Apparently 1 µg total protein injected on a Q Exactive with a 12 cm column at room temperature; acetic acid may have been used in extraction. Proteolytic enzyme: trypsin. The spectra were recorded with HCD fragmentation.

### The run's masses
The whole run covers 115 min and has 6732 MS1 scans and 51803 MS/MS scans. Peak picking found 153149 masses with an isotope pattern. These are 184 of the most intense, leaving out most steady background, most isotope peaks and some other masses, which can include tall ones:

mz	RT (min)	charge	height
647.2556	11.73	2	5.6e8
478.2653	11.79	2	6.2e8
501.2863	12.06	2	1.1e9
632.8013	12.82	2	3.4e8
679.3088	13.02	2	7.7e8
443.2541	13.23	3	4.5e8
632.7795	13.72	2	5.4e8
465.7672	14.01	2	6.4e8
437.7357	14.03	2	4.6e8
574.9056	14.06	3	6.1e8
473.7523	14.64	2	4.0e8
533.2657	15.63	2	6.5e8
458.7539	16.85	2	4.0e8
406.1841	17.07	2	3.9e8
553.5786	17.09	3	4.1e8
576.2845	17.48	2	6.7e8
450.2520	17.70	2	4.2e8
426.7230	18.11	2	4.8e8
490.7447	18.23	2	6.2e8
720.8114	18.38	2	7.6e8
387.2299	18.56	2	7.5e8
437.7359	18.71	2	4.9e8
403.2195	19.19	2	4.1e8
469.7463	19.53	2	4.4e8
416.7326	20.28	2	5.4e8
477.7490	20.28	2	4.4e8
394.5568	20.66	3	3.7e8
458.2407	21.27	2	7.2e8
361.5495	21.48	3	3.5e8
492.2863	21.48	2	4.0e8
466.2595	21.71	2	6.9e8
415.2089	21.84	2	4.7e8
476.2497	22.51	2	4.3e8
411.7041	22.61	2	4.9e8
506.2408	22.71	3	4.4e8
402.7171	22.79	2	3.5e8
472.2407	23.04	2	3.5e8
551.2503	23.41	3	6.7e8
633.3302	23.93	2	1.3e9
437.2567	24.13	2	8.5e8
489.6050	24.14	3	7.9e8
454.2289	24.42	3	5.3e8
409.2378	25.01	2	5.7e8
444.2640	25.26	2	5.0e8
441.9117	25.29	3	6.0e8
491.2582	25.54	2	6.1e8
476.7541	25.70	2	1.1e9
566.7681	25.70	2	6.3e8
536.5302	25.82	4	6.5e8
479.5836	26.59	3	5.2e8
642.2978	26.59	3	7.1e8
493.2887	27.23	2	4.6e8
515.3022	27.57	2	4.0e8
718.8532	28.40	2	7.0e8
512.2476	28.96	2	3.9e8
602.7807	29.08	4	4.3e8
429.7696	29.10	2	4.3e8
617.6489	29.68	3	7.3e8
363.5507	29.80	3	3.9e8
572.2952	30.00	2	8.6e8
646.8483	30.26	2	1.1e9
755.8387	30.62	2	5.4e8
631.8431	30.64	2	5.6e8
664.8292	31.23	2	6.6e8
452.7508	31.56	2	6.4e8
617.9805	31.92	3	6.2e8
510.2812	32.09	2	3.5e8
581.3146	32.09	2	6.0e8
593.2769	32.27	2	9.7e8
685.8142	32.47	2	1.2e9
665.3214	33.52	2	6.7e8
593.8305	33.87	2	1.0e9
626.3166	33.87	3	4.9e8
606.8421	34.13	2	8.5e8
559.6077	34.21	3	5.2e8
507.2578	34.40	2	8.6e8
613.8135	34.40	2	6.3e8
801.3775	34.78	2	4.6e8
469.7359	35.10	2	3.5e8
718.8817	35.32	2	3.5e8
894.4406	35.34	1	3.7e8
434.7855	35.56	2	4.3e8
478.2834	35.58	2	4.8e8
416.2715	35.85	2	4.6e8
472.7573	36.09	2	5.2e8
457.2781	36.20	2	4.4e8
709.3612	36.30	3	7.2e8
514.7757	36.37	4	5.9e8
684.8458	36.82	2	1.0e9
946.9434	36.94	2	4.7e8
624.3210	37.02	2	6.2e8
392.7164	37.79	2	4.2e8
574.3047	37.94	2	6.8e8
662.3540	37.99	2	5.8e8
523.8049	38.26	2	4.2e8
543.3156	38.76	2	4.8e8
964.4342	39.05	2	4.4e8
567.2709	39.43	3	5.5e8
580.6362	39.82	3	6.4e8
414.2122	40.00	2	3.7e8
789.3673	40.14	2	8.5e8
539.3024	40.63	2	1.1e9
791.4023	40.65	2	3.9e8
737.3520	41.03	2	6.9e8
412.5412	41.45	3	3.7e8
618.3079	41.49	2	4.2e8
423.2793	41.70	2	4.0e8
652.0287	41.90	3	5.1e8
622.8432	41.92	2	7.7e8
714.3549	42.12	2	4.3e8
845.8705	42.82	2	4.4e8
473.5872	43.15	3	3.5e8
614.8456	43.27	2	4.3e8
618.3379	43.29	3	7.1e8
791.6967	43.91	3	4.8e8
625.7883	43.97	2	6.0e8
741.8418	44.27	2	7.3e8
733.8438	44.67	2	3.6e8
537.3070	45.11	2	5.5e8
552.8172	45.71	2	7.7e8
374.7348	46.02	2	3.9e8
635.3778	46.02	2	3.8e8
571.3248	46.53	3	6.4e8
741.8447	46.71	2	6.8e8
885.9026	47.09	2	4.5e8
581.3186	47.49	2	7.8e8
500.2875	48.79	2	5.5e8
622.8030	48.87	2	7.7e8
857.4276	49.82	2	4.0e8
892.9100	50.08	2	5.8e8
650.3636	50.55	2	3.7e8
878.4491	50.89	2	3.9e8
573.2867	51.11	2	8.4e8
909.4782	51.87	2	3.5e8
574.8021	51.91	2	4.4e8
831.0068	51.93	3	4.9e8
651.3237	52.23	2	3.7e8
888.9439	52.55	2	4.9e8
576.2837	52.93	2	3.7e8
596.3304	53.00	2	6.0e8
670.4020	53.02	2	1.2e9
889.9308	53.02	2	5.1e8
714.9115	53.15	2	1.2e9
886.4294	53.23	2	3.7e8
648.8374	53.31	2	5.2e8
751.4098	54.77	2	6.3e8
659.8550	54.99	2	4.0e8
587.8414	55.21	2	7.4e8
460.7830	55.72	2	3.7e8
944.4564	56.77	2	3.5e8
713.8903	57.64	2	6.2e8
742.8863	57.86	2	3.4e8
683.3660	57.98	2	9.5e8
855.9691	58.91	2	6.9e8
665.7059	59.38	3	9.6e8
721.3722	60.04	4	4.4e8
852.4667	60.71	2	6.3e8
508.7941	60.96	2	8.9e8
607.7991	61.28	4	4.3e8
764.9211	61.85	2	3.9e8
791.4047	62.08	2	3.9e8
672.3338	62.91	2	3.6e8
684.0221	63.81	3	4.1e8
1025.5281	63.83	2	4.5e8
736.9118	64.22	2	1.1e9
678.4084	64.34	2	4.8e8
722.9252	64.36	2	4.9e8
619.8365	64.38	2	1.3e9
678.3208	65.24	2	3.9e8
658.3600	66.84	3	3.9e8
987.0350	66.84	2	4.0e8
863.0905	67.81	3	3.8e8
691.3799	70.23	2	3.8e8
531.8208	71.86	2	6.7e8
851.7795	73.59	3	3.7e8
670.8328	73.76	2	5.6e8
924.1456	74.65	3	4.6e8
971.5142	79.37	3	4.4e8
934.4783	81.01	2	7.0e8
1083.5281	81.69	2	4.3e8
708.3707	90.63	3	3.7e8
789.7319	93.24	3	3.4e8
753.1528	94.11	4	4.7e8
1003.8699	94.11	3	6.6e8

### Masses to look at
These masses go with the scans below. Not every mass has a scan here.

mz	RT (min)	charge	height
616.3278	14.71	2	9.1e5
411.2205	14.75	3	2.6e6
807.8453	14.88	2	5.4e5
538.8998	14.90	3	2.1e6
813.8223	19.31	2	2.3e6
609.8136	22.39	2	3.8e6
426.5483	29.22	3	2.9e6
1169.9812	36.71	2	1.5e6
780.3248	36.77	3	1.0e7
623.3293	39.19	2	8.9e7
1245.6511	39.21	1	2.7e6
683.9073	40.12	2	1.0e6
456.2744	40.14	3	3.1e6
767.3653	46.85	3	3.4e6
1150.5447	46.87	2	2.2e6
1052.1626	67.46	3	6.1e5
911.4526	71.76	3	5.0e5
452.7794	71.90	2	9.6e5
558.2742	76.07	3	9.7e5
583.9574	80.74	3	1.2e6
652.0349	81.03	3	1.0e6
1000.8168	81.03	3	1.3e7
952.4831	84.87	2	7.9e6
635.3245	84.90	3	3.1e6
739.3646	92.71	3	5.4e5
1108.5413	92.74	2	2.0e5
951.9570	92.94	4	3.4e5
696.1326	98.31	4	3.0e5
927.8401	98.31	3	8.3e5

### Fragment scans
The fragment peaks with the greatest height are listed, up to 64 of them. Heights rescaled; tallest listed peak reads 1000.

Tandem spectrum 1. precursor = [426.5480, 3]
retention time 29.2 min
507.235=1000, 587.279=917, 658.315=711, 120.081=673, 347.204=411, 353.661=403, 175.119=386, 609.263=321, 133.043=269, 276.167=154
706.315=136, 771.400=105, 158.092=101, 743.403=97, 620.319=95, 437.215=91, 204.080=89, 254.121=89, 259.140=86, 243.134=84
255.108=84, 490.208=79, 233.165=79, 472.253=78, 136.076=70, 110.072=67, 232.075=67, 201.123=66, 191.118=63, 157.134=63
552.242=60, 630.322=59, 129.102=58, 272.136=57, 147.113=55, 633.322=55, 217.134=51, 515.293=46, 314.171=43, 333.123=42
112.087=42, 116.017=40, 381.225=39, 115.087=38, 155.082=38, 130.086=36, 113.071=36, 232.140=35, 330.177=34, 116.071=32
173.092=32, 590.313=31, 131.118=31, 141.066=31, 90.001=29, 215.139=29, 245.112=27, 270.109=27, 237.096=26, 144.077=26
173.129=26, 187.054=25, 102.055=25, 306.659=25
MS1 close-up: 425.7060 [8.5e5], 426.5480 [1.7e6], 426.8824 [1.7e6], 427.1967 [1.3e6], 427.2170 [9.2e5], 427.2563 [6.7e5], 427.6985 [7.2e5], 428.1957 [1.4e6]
Peptide matches:
1. DRVTDALC[+57.0215]ATR, confident, 99%
Fragment assignments: y1 (175.119); y2 (276.167); y3 (347.204); y4 (507.235); y4²⁺ (254.121); y5 (620.319); b2 (272.136); b4 (472.253); b5 (587.279); b6 (658.315); b7 (771.400); y1-NH3 (158.092); y2-NH3 (259.140); y3-NH3 (330.177); y4-NH3 (490.208); b2-NH3 (255.108); a6 (630.322); a7 (743.403); internal-AT-H2O (155.082); internal-AT (173.092); internal-VT-CO (173.129); internal-VT (201.123); internal-C[+57.0215]A-CO (204.080); internal-C[+57.0215]A (232.075); internal-C[+57.0215]AT (333.123); immonium R-NH3 (112.087); immonium C(cam) (133.043)
Likely co-fragmented peptide: FPGDFDR [z=2] - y3 (437.215); y4 (552.242); y5 (609.263); y6 (706.315)

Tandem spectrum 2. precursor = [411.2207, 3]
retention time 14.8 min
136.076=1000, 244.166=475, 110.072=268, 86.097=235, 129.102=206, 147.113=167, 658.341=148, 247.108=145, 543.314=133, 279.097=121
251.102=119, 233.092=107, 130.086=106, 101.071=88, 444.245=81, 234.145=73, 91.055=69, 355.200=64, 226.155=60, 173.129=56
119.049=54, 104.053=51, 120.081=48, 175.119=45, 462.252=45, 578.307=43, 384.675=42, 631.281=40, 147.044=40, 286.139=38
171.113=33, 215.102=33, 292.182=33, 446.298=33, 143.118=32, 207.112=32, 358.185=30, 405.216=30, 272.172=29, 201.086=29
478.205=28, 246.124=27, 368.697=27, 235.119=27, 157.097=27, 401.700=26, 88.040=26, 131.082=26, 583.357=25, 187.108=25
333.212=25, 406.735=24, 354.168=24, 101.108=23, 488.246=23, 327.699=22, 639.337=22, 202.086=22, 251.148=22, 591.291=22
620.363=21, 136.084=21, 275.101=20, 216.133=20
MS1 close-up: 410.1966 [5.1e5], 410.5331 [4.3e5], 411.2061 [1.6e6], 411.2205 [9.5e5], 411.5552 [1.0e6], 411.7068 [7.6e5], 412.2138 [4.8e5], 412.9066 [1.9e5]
Peptide matches:
1. QYQSAAHLVSK, confident, 99%
Fragment assignments: y1 (147.113); y2 (234.145); y3 (333.212); y4 (446.298); y5 (583.357); y5²⁺ (292.182); y6²⁺ (327.699); y8²⁺ (406.735); y1-H2O (129.102); y1-NH3 (130.086); y2-H2O (216.133); y9-NH3²⁺ (462.252); b2-NH3 (275.101); b6-H2O (631.281); b7-H2O²⁺ (384.675); a1 (101.071); prec-H2O³⁺ (405.216); internal-VS (187.108); immonium L/I (86.097); immonium K (101.108); immonium H (110.072); immonium Y (136.076)

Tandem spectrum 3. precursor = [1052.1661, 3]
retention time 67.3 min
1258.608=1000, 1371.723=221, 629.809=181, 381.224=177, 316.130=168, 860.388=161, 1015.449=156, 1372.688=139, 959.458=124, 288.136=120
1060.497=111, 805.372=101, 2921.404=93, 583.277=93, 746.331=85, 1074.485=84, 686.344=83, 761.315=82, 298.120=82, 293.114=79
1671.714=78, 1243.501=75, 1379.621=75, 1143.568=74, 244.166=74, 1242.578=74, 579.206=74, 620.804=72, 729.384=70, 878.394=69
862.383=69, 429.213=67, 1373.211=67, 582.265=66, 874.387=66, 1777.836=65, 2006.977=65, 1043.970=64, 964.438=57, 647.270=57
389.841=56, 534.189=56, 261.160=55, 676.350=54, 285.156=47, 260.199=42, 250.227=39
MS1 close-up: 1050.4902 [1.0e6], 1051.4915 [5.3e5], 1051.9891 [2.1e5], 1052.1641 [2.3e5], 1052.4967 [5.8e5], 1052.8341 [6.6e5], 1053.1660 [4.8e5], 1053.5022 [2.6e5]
Peptide matches:
1. EWLNGYESLGGGDYEILPTTVNYSDHPK, probable, 90%
Fragment assignments: y2 (244.166); y3 (381.224); y5 (583.277); y7 (860.388); y8 (959.458); y9 (1060.497); y11 (1258.608); y11²⁺ (629.809); y12²⁺ (686.344); b2 (316.130); b3 (429.213); y11-H2O²⁺ (620.804); b2-H2O (298.120); b5-H2O (582.265); b7-H2O (874.387); b9-H2O (1074.485); a2 (288.136); internal-LNG (285.156); internal-YE (293.114)

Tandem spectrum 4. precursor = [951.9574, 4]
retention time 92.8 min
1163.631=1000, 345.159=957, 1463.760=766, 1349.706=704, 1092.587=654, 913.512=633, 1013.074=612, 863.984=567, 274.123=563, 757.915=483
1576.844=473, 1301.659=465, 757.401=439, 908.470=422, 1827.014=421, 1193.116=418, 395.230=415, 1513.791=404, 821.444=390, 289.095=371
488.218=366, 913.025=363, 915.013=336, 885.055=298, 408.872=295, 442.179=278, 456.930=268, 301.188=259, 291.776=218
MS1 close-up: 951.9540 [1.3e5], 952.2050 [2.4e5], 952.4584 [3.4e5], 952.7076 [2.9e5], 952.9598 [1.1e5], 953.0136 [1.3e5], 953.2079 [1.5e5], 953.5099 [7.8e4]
Peptide matches:
1. C[+57.0215]LAPDC[+57.0215]QMGGLGC[+57.0215]DNMTVVLVGLLHGQSPDTLFTK, probable, 90%
Fragment assignments: y3 (395.230); y7 (821.444); y8 (908.470); y14 (1513.791); y14²⁺ (757.401); y17²⁺ (913.025); y19²⁺ (1013.074); y22²⁺ (1193.116); y24²⁺ (1301.659); b2 (274.123); b3 (345.159); y25-NH3²⁺ (1349.706); internal-C[+57.0215]Q (289.095)

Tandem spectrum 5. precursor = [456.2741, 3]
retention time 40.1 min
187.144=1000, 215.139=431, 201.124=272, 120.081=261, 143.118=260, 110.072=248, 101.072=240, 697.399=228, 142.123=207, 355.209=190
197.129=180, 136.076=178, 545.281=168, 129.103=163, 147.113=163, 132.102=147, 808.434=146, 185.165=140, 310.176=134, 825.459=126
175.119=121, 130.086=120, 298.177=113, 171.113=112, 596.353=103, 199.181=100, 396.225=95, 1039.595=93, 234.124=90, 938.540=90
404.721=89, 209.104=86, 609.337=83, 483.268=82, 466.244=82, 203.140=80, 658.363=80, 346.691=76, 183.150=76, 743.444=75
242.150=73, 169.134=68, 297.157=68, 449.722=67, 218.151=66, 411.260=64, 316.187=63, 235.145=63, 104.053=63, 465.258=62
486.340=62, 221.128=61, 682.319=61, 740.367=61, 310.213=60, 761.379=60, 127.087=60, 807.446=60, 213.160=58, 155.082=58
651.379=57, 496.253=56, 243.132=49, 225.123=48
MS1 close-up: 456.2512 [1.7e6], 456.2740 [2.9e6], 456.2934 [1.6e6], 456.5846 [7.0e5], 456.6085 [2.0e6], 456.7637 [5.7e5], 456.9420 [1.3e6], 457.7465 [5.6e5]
Peptide matches:
1. ITLTLQTLQHAK, confident, 99%
Fragment assignments: y1 (147.113); y2 (218.151); y3 (355.209); y4 (483.268); y5 (596.353); y6 (697.399); y7 (825.459); y8 (938.540); y9 (1039.595); b2 (215.139); y1-H2O (129.103); y1-NH3 (130.086); y2-NH3 (201.124); y4-H2O (465.258); y4-NH3 (466.244); y7-H2O (807.446); y7-NH3 (808.434); y7-NH3²⁺ (404.721); b2-H2O (197.129); b3-H2O (310.213); b4-H2O (411.260); a2 (187.144); internal-HA (209.104); internal-LQ (242.150); internal-TLT-H2O (298.177); internal-TLT (316.187); immonium Q (101.072); immonium H (110.072)

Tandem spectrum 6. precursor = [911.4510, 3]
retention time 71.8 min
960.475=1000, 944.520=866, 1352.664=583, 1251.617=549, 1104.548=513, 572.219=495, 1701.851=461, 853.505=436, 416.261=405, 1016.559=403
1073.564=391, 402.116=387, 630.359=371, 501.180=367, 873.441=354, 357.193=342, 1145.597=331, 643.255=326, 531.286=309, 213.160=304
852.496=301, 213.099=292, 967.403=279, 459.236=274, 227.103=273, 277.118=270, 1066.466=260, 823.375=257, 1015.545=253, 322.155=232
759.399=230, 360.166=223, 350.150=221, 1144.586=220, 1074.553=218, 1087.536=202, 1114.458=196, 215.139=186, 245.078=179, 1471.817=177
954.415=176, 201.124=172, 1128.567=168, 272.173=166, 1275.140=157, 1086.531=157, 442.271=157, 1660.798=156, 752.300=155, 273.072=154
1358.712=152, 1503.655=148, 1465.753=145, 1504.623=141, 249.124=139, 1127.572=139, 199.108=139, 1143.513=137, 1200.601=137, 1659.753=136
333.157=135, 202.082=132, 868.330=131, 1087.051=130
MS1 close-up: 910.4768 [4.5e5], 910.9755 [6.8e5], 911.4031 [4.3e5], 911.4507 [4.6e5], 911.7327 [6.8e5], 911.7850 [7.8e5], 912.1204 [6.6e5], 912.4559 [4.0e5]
Peptide matches:
1. GQFEVSVFHPTDMIALSNEVDIQR, confident, 99%
Fragment assignments: y3 (416.261); y4 (531.286); y5 (630.359); y6 (759.399); y7 (873.441); y8 (960.475); y9 (1073.564); y10 (1144.586); y15 (1701.851); y19²⁺ (1086.531); y21²⁺ (1200.601); b3 (333.157); b10 (1128.567); b15 (1659.753); y10-NH3 (1127.572)

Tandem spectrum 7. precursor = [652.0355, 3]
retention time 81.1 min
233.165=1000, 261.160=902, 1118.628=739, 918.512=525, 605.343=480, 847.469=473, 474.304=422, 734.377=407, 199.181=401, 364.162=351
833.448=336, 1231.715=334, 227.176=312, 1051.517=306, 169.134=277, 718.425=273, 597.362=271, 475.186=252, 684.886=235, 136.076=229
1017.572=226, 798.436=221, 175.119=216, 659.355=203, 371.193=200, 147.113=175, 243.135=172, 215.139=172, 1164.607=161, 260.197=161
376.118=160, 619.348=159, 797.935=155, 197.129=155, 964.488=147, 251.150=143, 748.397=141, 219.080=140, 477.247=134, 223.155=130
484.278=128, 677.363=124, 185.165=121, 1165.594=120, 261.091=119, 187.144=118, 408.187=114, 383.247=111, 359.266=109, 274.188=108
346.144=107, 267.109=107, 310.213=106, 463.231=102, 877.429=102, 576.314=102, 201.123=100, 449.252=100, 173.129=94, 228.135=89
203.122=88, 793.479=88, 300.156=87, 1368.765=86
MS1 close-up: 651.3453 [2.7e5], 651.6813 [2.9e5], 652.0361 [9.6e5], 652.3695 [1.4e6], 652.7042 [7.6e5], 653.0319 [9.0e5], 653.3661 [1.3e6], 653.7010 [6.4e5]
Peptide matches:
1. FLVPEHITVAELMSIVR, confident, 99%
Fragment assignments: y1 (175.119); y2 (274.188); y4 (474.304); y5 (605.343); y6 (718.425); y7 (847.469); y8 (918.512); y9 (1017.572); y10 (1118.628); y11 (1231.715); y12 (1368.765); y12²⁺ (684.886); y14²⁺ (797.935); b2 (261.160); a2 (233.165); internal-VP-CO (169.134); internal-TV-CO (173.129); internal-IT-CO (187.144); internal-VP (197.129); internal-TV (201.123); internal-IT (215.139); internal-MS (219.080); internal-HI-CO (223.155); internal-EL (243.135); internal-HI (251.150); internal-EH (267.109); internal-VAE (300.156); internal-LVP (310.213); internal-PEH (364.162); internal-VPEH (463.231); internal-PEHI (477.247); internal-PEHITV (677.363); y14²⁺+i (798.436)

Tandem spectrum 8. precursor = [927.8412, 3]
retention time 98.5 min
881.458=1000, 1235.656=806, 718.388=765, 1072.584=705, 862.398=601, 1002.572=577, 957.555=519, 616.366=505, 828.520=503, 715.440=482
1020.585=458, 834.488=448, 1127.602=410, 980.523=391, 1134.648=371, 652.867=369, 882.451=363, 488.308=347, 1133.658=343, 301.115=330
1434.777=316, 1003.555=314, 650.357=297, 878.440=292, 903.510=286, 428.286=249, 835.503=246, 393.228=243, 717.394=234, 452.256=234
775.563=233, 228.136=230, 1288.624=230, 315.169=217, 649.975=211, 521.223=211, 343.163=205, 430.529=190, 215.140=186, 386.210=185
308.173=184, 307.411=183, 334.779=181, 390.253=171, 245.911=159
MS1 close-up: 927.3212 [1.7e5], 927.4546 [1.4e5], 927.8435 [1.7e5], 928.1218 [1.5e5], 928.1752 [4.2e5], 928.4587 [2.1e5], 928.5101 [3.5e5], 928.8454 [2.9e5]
Peptide matches:
1. AITGIGHLASVINGELYDELVQDLLK, confident, 99%
Fragment assignments: y4 (488.308); y5 (616.366); y6 (715.440); y7 (828.520); y8 (957.555); y9 (1072.584); y10 (1235.656); y15²⁺ (881.458); b7 (650.357); b9 (834.488); b11 (1020.585); b12 (1133.658); b14²⁺ (652.867); b15²⁺ (717.394); b10-H2O (903.510); b10-H2O²⁺ (452.256); b11-H2O (1002.572); internal-IT (215.140); internal-IN (228.136); internal-NGE (301.115); internal-IGH (308.173); internal-VQD (343.163); internal-ELYD (521.223)

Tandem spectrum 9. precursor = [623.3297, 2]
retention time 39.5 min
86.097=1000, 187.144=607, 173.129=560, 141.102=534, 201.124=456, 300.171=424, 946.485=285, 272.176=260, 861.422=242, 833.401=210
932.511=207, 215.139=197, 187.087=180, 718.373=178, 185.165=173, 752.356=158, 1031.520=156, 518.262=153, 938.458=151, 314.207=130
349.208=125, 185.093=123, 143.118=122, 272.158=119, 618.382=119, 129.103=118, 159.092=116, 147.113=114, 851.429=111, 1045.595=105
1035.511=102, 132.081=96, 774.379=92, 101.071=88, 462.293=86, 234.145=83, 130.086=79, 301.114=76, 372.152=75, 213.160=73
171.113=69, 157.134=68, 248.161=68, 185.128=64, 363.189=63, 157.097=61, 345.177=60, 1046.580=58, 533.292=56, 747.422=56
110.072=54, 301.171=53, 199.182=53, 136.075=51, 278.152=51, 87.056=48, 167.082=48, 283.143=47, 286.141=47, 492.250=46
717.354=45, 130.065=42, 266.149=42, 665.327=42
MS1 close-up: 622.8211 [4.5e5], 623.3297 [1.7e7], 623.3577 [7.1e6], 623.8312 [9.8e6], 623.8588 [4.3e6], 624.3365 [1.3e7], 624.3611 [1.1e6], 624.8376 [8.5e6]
Peptide matches:
1. TLGISGPQDVMK, confident, 98%
Fragment assignments: y1 (147.113); y2 (278.152); y4 (492.250); y6 (717.354); y7 (774.379); y8 (861.422); y10 (1031.520); b2 (215.139); b3 (272.158); y1-H2O (129.103); y1-NH3 (130.086); b9-H2O (851.429); a2 (187.144); immonium L/I (86.097); immonium Q (101.071)
Likely co-fragmented peptide: LWIDGQAVESK [z=2] - y2 (234.145); b2 (300.171); y3 (363.189); y5 (533.292); y7 (718.373); y8 (833.401); y9 (946.485)

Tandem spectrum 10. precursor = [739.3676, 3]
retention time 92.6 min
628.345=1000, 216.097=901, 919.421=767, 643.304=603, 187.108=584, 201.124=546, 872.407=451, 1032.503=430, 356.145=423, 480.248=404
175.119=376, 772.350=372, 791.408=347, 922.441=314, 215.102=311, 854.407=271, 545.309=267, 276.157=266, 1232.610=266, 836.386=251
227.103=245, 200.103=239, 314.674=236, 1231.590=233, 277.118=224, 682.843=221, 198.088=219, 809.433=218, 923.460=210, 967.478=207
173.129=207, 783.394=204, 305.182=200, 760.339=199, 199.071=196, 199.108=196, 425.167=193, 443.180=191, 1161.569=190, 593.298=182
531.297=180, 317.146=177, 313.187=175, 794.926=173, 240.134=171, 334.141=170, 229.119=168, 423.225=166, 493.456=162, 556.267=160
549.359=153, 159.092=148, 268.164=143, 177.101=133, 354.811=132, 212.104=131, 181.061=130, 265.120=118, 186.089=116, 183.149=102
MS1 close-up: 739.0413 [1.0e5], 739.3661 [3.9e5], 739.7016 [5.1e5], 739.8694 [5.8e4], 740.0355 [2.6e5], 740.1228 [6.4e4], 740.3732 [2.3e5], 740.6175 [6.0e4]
Peptide matches:
1. SQTPEESLLAQLFEYGFEK, confident, 99%
Fragment assignments: y2 (276.157); y3 (423.225); y4 (480.248); y5 (643.304); y6 (772.350); y7 (919.421); y8 (1032.503); y10 (1231.590); b2 (216.097); b3 (317.146); b8 (872.407); b2-H2O (198.088); b2-NH3 (199.071); b9-H2O (967.478); internal-LAQ (313.187); internal-GFE (334.141); internal-PEE (356.145); internal-PEES (443.180)

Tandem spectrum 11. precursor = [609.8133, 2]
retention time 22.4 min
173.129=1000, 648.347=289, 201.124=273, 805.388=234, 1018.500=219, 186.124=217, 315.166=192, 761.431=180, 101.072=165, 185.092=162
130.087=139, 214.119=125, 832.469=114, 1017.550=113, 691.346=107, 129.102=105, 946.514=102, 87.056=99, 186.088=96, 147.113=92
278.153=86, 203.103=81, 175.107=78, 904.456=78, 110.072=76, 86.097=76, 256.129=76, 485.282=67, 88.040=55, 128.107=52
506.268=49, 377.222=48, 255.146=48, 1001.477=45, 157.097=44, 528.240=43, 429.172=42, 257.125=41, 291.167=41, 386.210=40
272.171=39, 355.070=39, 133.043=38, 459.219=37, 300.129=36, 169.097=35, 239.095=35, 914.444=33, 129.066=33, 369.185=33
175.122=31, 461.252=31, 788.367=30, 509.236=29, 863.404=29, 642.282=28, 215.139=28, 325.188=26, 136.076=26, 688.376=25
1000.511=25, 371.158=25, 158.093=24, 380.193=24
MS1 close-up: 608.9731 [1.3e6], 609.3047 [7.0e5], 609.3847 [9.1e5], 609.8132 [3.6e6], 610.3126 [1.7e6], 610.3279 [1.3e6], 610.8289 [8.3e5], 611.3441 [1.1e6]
Peptide matches:
1. TVNVNGQEVMK, confident, 99%
Fragment assignments: y1 (147.113); y2 (278.153); y3 (377.222); y4 (506.268); y6 (691.346); y7 (805.388); y8 (904.456); y9 (1018.500); b2 (201.124); b3 (315.166); y1-H2O (129.102); y1-NH3 (130.087); y7-NH3 (788.367); y9-NH3 (1001.477); a2 (173.129); internal-GQ-CO (158.093); internal-GQ (186.088); internal-VN-CO (186.124); internal-VN (214.119); internal-NGQ (300.129); internal-NGQE (429.172); immonium N (87.056); immonium Q (101.072)

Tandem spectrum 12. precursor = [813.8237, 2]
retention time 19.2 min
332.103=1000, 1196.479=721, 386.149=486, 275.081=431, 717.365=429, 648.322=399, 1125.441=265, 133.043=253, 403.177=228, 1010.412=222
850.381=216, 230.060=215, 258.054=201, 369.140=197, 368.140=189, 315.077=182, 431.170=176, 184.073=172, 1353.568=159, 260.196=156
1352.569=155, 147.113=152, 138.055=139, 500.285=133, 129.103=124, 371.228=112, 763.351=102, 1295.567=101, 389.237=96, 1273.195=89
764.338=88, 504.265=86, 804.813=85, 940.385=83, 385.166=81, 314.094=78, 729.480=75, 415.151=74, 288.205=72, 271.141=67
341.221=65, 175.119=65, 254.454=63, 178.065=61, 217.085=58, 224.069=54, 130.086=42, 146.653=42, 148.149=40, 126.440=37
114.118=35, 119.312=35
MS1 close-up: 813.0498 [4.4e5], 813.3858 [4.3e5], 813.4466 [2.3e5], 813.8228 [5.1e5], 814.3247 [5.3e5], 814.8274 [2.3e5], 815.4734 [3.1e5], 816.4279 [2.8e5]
Peptide matches:
1. C[+57.0215]NGVADC[+57.0215]SDGSDELK, confident, 99%
Fragment assignments: y1 (147.113); y2 (260.196); y3 (389.237); y4 (504.265); y6 (648.322); y7 (763.351); y8 (850.381); y9 (1010.412); y10 (1125.441); y11 (1196.479); y13 (1352.569); b2 (275.081); b3 (332.103); b4 (431.170); y1-H2O (129.103); y1-NH3 (130.086); y3-H2O (371.228); b2-NH3 (258.054); b3-H2O (314.094); b3-NH3 (315.077); a1 (133.043); a4 (403.177); prec-H2O²⁺ (804.813); internal-NGV (271.141); y13+i (1353.568)

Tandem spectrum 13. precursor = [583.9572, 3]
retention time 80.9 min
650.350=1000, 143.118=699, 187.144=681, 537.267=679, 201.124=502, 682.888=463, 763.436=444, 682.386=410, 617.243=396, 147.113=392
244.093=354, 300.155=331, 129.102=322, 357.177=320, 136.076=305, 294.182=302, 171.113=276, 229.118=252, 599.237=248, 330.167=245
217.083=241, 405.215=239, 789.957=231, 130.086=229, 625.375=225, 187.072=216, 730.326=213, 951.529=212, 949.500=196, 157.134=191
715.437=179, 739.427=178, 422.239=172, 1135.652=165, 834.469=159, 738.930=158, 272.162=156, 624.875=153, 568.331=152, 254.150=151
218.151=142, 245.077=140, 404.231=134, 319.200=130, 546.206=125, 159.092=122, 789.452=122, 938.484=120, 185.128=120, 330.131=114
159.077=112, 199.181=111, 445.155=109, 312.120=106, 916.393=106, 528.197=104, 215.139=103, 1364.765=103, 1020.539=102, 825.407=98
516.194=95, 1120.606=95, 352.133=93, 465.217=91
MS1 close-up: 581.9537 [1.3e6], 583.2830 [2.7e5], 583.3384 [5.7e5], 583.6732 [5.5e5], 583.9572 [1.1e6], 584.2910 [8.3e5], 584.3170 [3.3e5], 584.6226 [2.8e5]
Peptide matches:
1. TDEEAALADALIDQFK, confident, 99%
Fragment assignments: y1 (147.113); y2 (294.182); y3 (422.239); y4 (537.267); y5 (650.350); y6 (763.436); y7 (834.469); y8 (949.500); y9 (1020.539); b2 (217.083); b5 (546.206); b6 (617.243); b7 (730.326); b9 (916.393); y1-H2O (129.102); y1-NH3 (130.086); y3-H2O (404.231); y3-NH3 (405.215); b5-H2O (528.197); b6-H2O (599.237); internal-LAD (300.155); internal-EEA-H2O (312.120); internal-EEA (330.131); internal-IDQ (357.177); internal-DEEA (445.155)

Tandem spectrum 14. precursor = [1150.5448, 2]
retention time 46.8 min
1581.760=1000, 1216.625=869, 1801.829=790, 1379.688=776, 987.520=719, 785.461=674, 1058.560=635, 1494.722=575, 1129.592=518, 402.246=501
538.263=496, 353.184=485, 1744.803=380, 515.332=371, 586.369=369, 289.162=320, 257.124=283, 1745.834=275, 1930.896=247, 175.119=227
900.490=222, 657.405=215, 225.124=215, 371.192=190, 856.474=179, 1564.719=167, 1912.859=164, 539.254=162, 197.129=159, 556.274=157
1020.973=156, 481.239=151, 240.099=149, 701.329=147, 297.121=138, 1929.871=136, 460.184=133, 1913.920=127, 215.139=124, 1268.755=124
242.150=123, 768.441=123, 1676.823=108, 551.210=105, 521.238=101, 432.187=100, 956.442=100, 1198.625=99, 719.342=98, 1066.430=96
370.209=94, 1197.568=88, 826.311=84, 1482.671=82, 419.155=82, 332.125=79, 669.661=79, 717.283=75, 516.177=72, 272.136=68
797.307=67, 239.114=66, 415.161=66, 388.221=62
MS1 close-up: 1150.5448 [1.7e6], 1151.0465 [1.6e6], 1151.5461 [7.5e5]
Peptide matches:
1. ELQQGYSDYSAASDQAALLNR, confident, 99%
Fragment assignments: y1 (175.119); y2 (289.162); y3 (402.246); y4 (515.332); y5 (586.369); y6 (657.405); y7 (785.461); y8 (900.490); y9 (987.520); y10 (1058.560); y11 (1129.592); y12 (1216.625); y13 (1379.688); y14 (1494.722); y15 (1581.760); y16 (1744.803); y17 (1801.829); y18 (1929.871); b3 (371.192); b5 (556.274); b6 (719.342); y2-NH3 (272.136); y7-NH3 (768.441); y12-H2O (1198.625); y15-NH3 (1564.719); y18-NH3 (1912.859); y18-H2O²⁺ (956.442); y19-NH3²⁺ (1020.973); b2-H2O (225.124); b3-H2O (353.184); b4-H2O (481.239); b5-H2O (538.263); b5-NH3 (539.254); b6-H2O (701.329); b9-H2O (1066.430); a2 (215.139); internal-LQ (242.150); internal-QQ (257.124); internal-LQQ (370.209)

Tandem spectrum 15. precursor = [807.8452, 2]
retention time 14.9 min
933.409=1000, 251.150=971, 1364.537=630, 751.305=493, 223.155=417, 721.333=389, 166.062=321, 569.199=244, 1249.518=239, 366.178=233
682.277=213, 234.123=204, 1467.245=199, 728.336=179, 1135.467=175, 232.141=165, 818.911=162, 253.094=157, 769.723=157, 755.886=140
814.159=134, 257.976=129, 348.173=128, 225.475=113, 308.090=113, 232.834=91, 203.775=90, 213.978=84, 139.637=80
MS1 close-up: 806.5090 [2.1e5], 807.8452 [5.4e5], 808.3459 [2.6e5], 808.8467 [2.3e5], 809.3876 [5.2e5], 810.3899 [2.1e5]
Peptide matches:
1. IHDNSDPDLSC[+57.0215]EGR, confident, 99%
Fragment assignments: y2 (232.141); y6 (721.333); y8 (933.409); y10 (1135.467); y11 (1249.518); y12 (1364.537); y13²⁺ (751.305); b2 (251.150); b3 (366.178); b6 (682.277); b3-H2O (348.173); a2 (223.155); internal-HD (253.094)

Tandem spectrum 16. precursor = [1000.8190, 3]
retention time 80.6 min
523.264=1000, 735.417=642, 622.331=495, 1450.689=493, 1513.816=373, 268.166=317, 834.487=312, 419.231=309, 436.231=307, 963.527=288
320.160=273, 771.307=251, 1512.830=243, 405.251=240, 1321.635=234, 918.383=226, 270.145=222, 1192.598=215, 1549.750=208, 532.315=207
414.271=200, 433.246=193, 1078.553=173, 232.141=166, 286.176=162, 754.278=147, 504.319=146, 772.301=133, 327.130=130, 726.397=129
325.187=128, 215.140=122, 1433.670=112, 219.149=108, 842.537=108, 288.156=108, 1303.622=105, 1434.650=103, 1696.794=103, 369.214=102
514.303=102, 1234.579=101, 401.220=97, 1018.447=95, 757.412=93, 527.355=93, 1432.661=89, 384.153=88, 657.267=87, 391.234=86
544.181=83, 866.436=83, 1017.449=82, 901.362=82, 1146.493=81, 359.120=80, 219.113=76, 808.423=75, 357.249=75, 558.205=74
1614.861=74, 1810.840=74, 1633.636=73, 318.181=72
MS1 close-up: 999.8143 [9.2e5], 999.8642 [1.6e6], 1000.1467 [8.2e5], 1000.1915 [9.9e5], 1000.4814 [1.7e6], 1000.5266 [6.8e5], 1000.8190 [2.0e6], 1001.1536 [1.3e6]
Peptide matches: no peptide assigned
Seems to contain ions of: ITAFVPNDGC[+57.0215]LNFVEENDEVLVSGFGR [z=3] - b2 (215.140); y2 (232.141); b3 (286.176); b4 (433.246); y4 (436.231); y5 (523.264); b5 (532.315); y6 (622.331); y7 (735.417); y8 (834.487); y9 (963.527); y10 (1078.553); y11 (1192.598); y12 (1321.635); y13 (1450.689); y14 (1549.750)

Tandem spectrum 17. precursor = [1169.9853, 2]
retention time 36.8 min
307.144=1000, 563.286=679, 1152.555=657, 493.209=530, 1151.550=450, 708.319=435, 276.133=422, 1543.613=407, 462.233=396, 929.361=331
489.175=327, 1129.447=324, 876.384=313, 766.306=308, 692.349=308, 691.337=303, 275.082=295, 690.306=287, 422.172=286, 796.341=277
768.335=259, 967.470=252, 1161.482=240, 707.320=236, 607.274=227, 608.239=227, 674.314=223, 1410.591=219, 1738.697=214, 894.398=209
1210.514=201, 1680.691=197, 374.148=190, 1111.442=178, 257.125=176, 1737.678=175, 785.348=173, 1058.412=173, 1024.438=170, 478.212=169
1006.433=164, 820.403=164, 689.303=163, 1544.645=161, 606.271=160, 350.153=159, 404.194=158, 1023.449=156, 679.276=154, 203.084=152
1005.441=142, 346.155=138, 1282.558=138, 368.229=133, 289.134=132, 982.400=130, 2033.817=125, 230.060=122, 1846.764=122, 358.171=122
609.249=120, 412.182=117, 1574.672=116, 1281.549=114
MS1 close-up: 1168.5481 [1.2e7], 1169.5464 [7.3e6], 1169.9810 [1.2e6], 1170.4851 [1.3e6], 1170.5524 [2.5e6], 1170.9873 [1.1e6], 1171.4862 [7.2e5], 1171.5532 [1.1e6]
Peptide matches:
1. C[+57.0215]NVDLGHGEEVAEYSADADC[+57.0215]K, confident, 99%
Fragment assignments: y2 (307.144); y3 (422.172); y4 (493.209); y5 (608.239); y6 (679.276); y7 (766.306); y8 (929.361); y9 (1058.412); y10 (1129.447); y14 (1543.613); y15 (1680.691); y16 (1737.678); b2 (275.082); b3 (374.148); b4 (489.175); b7 (796.341); b9 (982.400); b10 (1111.442); b11 (1210.514); b12 (1281.549); b13 (1410.591); b17 (1846.764); y2-H2O (289.134); y19-NH3²⁺ (1024.438); a3 (346.155); prec-NH3²⁺ (1161.482); b12+i (1282.558)

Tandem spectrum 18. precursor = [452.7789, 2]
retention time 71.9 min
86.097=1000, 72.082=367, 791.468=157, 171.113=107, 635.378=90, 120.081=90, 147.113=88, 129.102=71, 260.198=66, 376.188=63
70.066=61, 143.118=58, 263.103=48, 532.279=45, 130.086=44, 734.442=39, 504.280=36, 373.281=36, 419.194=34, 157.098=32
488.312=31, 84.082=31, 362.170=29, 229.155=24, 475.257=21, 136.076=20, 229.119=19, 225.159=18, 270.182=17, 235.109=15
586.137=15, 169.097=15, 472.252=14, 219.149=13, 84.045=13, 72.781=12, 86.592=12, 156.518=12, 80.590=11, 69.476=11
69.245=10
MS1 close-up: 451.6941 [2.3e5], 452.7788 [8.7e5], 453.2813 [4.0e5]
Peptide matches:
1. LGVFDLLK, confident, 99%
Fragment assignments: y1 (147.113); y2 (260.198); y3 (373.281); y4 (488.312); y5 (635.378); y6 (734.442); y7 (791.468); b2 (171.113); b3 (270.182); b5 (532.279); y1-H2O (129.102); y1-NH3 (130.086); a2 (143.118); a5 (504.280); internal-GV (157.098); internal-DL (229.119); internal-FD-CO (235.109); internal-FD (263.103); internal-VFD (362.170); internal-FDL (376.188); internal-GVFD (419.194); internal-VFDL (475.257); immonium V (72.082); immonium K-NH3 (84.082); immonium L/I (86.097); immonium F (120.081)

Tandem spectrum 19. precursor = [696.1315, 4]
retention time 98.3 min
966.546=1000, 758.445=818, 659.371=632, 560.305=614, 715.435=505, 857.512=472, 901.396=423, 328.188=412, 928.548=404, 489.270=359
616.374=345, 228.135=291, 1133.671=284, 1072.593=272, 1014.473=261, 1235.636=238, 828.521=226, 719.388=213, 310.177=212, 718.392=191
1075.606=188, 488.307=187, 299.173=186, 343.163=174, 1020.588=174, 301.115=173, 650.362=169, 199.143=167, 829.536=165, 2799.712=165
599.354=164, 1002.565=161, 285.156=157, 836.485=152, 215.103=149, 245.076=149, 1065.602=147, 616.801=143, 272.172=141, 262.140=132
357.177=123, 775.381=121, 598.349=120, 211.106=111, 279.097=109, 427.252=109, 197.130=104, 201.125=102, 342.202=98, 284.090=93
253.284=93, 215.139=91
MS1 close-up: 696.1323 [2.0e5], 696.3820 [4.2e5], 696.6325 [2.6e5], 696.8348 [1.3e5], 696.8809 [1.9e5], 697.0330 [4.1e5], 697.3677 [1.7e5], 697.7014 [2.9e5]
The same neutral mass as scan 8, at another charge and at about the same time. Recurring here: that scan's b7, b11, b12, y4, y5, y6, y7 and y9.
Peptide matches:
1. AITGIGHLASVINGELYDELVQDLLK, probable, 90%
Fragment assignments: y4 (488.307); y5 (616.374); y6 (715.435); y7 (828.521); y9 (1072.593); b7 (650.362); b11 (1020.588); b12 (1133.671); y5-H2O (598.349); b11-H2O (1002.565); internal-ING (285.156); internal-NGE (301.115); internal-ELV (342.202); internal-VQD (343.163); internal-QDL (357.177)
Likely co-fragmented peptide: INAEGSVDDIFAVVVANLDK [z=3] - b2 (228.135); y2 (262.140); b3 (299.173); y4 (489.270); y5 (560.305); y6 (659.371); y7 (758.445); y8 (857.512); b9 (901.396); y9 (928.548); b10 (1014.473)

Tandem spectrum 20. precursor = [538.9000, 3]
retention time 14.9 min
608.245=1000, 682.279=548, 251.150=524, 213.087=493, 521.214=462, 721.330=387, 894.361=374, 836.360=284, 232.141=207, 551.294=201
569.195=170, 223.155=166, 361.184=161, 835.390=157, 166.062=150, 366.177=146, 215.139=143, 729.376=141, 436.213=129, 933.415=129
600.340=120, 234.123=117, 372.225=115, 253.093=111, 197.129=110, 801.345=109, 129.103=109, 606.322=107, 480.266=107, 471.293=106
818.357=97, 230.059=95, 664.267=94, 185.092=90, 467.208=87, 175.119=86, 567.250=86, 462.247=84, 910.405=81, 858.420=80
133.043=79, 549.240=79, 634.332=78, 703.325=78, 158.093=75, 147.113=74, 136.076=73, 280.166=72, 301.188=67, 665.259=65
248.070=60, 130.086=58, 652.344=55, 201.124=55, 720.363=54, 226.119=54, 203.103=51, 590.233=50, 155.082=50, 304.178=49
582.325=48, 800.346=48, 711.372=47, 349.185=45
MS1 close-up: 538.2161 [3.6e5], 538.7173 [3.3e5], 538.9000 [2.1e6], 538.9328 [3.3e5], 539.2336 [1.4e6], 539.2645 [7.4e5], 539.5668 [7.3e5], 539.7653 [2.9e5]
The same neutral mass as scan 15, in a different charge state and at about the same time. Shared peaks include that scan's b2, b3, b6, y2, y6 and y8.
Peptide matches:
1. IHDNSDPDLSC[+57.0215]EGR, confident, 99%
Fragment assignments: y1 (175.119); y2 (232.141); y3 (361.184); y4 (521.214); y5 (608.245); y6 (721.330); y7 (836.360); y8 (933.415); y8²⁺ (467.208); b2 (251.150); b3 (366.177); b5 (567.250); b6 (682.279); b8 (894.361); y1-NH3 (158.093); y5-H2O (590.233); y6-H2O (703.325); b5-H2O (549.240); b6-H2O (664.267); b6-NH3 (665.259); a2 (223.155); internal-DP-CO (185.092); internal-LS (201.124); internal-DP (213.087); internal-SC[+57.0215]-H2O (230.059); internal-SC[+57.0215] (248.070); internal-HD (253.093); immonium C(cam) (133.043)

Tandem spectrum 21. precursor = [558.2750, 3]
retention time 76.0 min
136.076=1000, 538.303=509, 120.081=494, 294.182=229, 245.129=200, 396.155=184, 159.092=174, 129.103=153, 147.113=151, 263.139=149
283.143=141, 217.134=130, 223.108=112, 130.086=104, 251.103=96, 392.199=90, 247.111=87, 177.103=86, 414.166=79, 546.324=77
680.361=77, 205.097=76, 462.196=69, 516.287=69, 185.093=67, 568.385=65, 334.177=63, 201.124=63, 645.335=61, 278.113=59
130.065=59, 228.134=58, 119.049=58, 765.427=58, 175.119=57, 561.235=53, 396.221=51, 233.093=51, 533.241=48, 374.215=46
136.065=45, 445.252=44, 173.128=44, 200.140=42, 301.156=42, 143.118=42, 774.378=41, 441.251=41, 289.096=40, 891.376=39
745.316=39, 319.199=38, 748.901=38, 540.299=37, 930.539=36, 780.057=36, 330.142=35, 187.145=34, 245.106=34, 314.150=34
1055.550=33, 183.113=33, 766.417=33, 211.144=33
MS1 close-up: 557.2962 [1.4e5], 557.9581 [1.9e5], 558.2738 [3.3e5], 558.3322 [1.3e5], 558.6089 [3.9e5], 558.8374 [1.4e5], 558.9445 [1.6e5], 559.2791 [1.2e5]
Peptide matches:
1. YSYFPSYNIPFFK, confident, 99%
Fragment assignments: y1 (147.113); y2 (294.182); y3 (441.251); y4 (538.303); y6 (765.427); b2 (251.103); b3 (414.166); b4 (561.235); b6 (745.316); y1-H2O (129.103); y1-NH3 (130.086); b2-H2O (233.093); b3-H2O (396.155); a2 (223.108); a4 (533.241); internal-PS (185.093); internal-NI-CO (200.140); internal-IP (211.144); internal-FP-CO (217.134); internal-NI (228.134); internal-FP (245.129); internal-YN (278.113); internal-PFF (392.199); internal-PSYN (462.196); immonium F (120.081); immonium Y (136.076)

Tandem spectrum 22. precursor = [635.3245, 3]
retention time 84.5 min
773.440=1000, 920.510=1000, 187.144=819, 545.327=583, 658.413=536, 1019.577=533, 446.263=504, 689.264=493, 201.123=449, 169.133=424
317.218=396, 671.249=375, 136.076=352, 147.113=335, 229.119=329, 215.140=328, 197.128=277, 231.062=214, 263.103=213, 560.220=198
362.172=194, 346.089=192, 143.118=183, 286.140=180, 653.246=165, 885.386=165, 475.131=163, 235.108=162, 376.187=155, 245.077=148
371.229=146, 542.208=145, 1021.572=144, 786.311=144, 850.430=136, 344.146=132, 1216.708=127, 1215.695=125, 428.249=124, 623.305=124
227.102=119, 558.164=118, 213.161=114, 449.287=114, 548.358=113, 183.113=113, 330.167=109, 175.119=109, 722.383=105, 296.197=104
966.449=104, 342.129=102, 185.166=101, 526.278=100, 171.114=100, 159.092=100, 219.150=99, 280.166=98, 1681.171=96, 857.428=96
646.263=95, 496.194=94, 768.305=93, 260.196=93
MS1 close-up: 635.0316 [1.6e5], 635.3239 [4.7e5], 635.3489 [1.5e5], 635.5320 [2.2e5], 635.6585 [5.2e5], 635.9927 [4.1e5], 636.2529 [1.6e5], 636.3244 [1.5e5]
Peptide matches:
1. TLDDDEPVVFDIVEGLK, confident, 99%
Fragment assignments: y1 (147.113); y2 (260.196); y3 (317.218); y4 (446.263); y5 (545.327); y6 (658.413); y7 (773.440); y8 (920.510); y9 (1019.577); y11 (1215.695); b2 (215.140); b3 (330.167); b5 (560.220); b6 (689.264); b7 (786.311); b8 (885.386); y4-H2O (428.249); b2-H2O (197.128); b5-H2O (542.208); b6-H2O (671.249); b7-H2O (768.305); b9-H2O (966.449); a2 (187.144); internal-GL-CO (143.118); internal-GL (171.114); internal-IV-CO (185.166); internal-LD-CO (201.123); internal-IV (213.161); internal-EP (227.102); internal-LD (229.119); internal-DD (231.062); internal-FD-CO (235.108); internal-DE (245.077); internal-FD (263.103); internal-VEG (286.140); internal-PVV (296.197); internal-DEP (342.129); internal-LDD (344.146); internal-DDD (346.089); internal-VFD (362.172); internal-FDI (376.187); internal-DDDE (475.131); y11+i (1216.708)

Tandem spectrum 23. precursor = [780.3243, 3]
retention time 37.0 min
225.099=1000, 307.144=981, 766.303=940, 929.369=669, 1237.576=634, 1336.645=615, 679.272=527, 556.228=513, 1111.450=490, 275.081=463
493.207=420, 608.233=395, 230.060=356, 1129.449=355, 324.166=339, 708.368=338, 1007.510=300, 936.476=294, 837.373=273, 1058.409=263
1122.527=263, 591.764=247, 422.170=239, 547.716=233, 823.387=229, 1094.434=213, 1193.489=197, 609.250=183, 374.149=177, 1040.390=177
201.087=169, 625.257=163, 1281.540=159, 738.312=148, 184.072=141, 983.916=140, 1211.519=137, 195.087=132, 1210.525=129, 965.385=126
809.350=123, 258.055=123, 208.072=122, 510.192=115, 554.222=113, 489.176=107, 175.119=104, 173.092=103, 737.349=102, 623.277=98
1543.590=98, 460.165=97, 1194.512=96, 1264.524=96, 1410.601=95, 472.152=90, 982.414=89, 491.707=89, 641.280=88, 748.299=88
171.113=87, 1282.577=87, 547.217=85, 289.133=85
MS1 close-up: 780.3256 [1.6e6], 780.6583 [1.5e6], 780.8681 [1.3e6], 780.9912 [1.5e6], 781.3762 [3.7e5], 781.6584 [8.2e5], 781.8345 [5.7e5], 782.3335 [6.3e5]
The same neutral mass as scan 17, at another charge and at about the same time. Recurring here: that scan's y3, y4, y5, y6, y7, y8, y9 and y10.
Peptide matches:
1. C[+57.0215]NVDLGHGEEVAEYSADADC[+57.0215]K, confident, 99%
Fragment assignments: y2 (307.144); y3 (422.170); y4 (493.207); y5 (608.233); y6 (679.272); y7 (766.303); y8 (929.369); y9 (1058.409); y10 (1129.449); b2 (275.081); b3 (374.149); b4 (489.176); b9 (982.414); b9²⁺ (491.707); b10 (1111.450); b10²⁺ (556.228); b11 (1210.525); b12²⁺ (641.280); b13 (1410.601); y2-H2O (289.133); y7-H2O (748.299); y9-H2O (1040.390); b2-NH3 (258.055); b4-NH3 (472.152); b9-NH3 (965.385); b10-H2O²⁺ (547.217); b10-NH3²⁺ (547.716); b11-NH3 (1193.489); b12-NH3 (1264.524); internal-LG (171.113); internal-AE-CO (173.092); internal-GH (195.087); internal-AE (201.087); b11+i (1211.519)

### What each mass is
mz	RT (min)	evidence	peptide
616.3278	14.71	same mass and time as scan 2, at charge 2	QYQSAAHLVSK
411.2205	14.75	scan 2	QYQSAAHLVSK
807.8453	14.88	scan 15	IHDNSDPDLSC[+57.0215]EGR
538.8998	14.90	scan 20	IHDNSDPDLSC[+57.0215]EGR
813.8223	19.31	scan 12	C[+57.0215]NGVADC[+57.0215]SDGSDELK
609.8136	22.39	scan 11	TVNVNGQEVMK
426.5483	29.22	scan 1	DRVTDALC[+57.0215]ATR
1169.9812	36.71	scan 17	C[+57.0215]NVDLGHGEEVAEYSADADC[+57.0215]K
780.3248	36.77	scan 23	C[+57.0215]NVDLGHGEEVAEYSADADC[+57.0215]K
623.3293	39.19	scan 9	TLGISGPQDVMK
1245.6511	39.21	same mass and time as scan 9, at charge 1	TLGISGPQDVMK
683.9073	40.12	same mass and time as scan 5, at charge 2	ITLTLQTLQHAK
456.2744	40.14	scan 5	ITLTLQTLQHAK
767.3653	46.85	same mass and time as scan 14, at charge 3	ELQQGYSDYSAASDQAALLNR
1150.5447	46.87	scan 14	ELQQGYSDYSAASDQAALLNR
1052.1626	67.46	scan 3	EWLNGYESLGGGDYEILPTTVNYSDHPK
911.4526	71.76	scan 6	GQFEVSVFHPTDMIALSNEVDIQR
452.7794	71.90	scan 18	LGVFDLLK
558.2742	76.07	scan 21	YSYFPSYNIPFFK
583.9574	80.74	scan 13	TDEEAALADALIDQFK
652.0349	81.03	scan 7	FLVPEHITVAELMSIVR
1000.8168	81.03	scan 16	unlabelled
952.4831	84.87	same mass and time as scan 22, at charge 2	TLDDDEPVVFDIVEGLK
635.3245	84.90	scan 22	TLDDDEPVVFDIVEGLK
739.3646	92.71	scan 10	SQTPEESLLAQLFEYGFEK
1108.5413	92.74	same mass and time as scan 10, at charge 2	SQTPEESLLAQLFEYGFEK
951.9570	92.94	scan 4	C[+57.0215]LAPDC[+57.0215]QMGGLGC[+57.0215]DNMTVVLVGLLHGQSPDTLFTK
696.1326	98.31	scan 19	AITGIGHLASVINGELYDELVQDLLK
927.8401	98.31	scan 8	AITGIGHLASVINGELYDELVQDLLK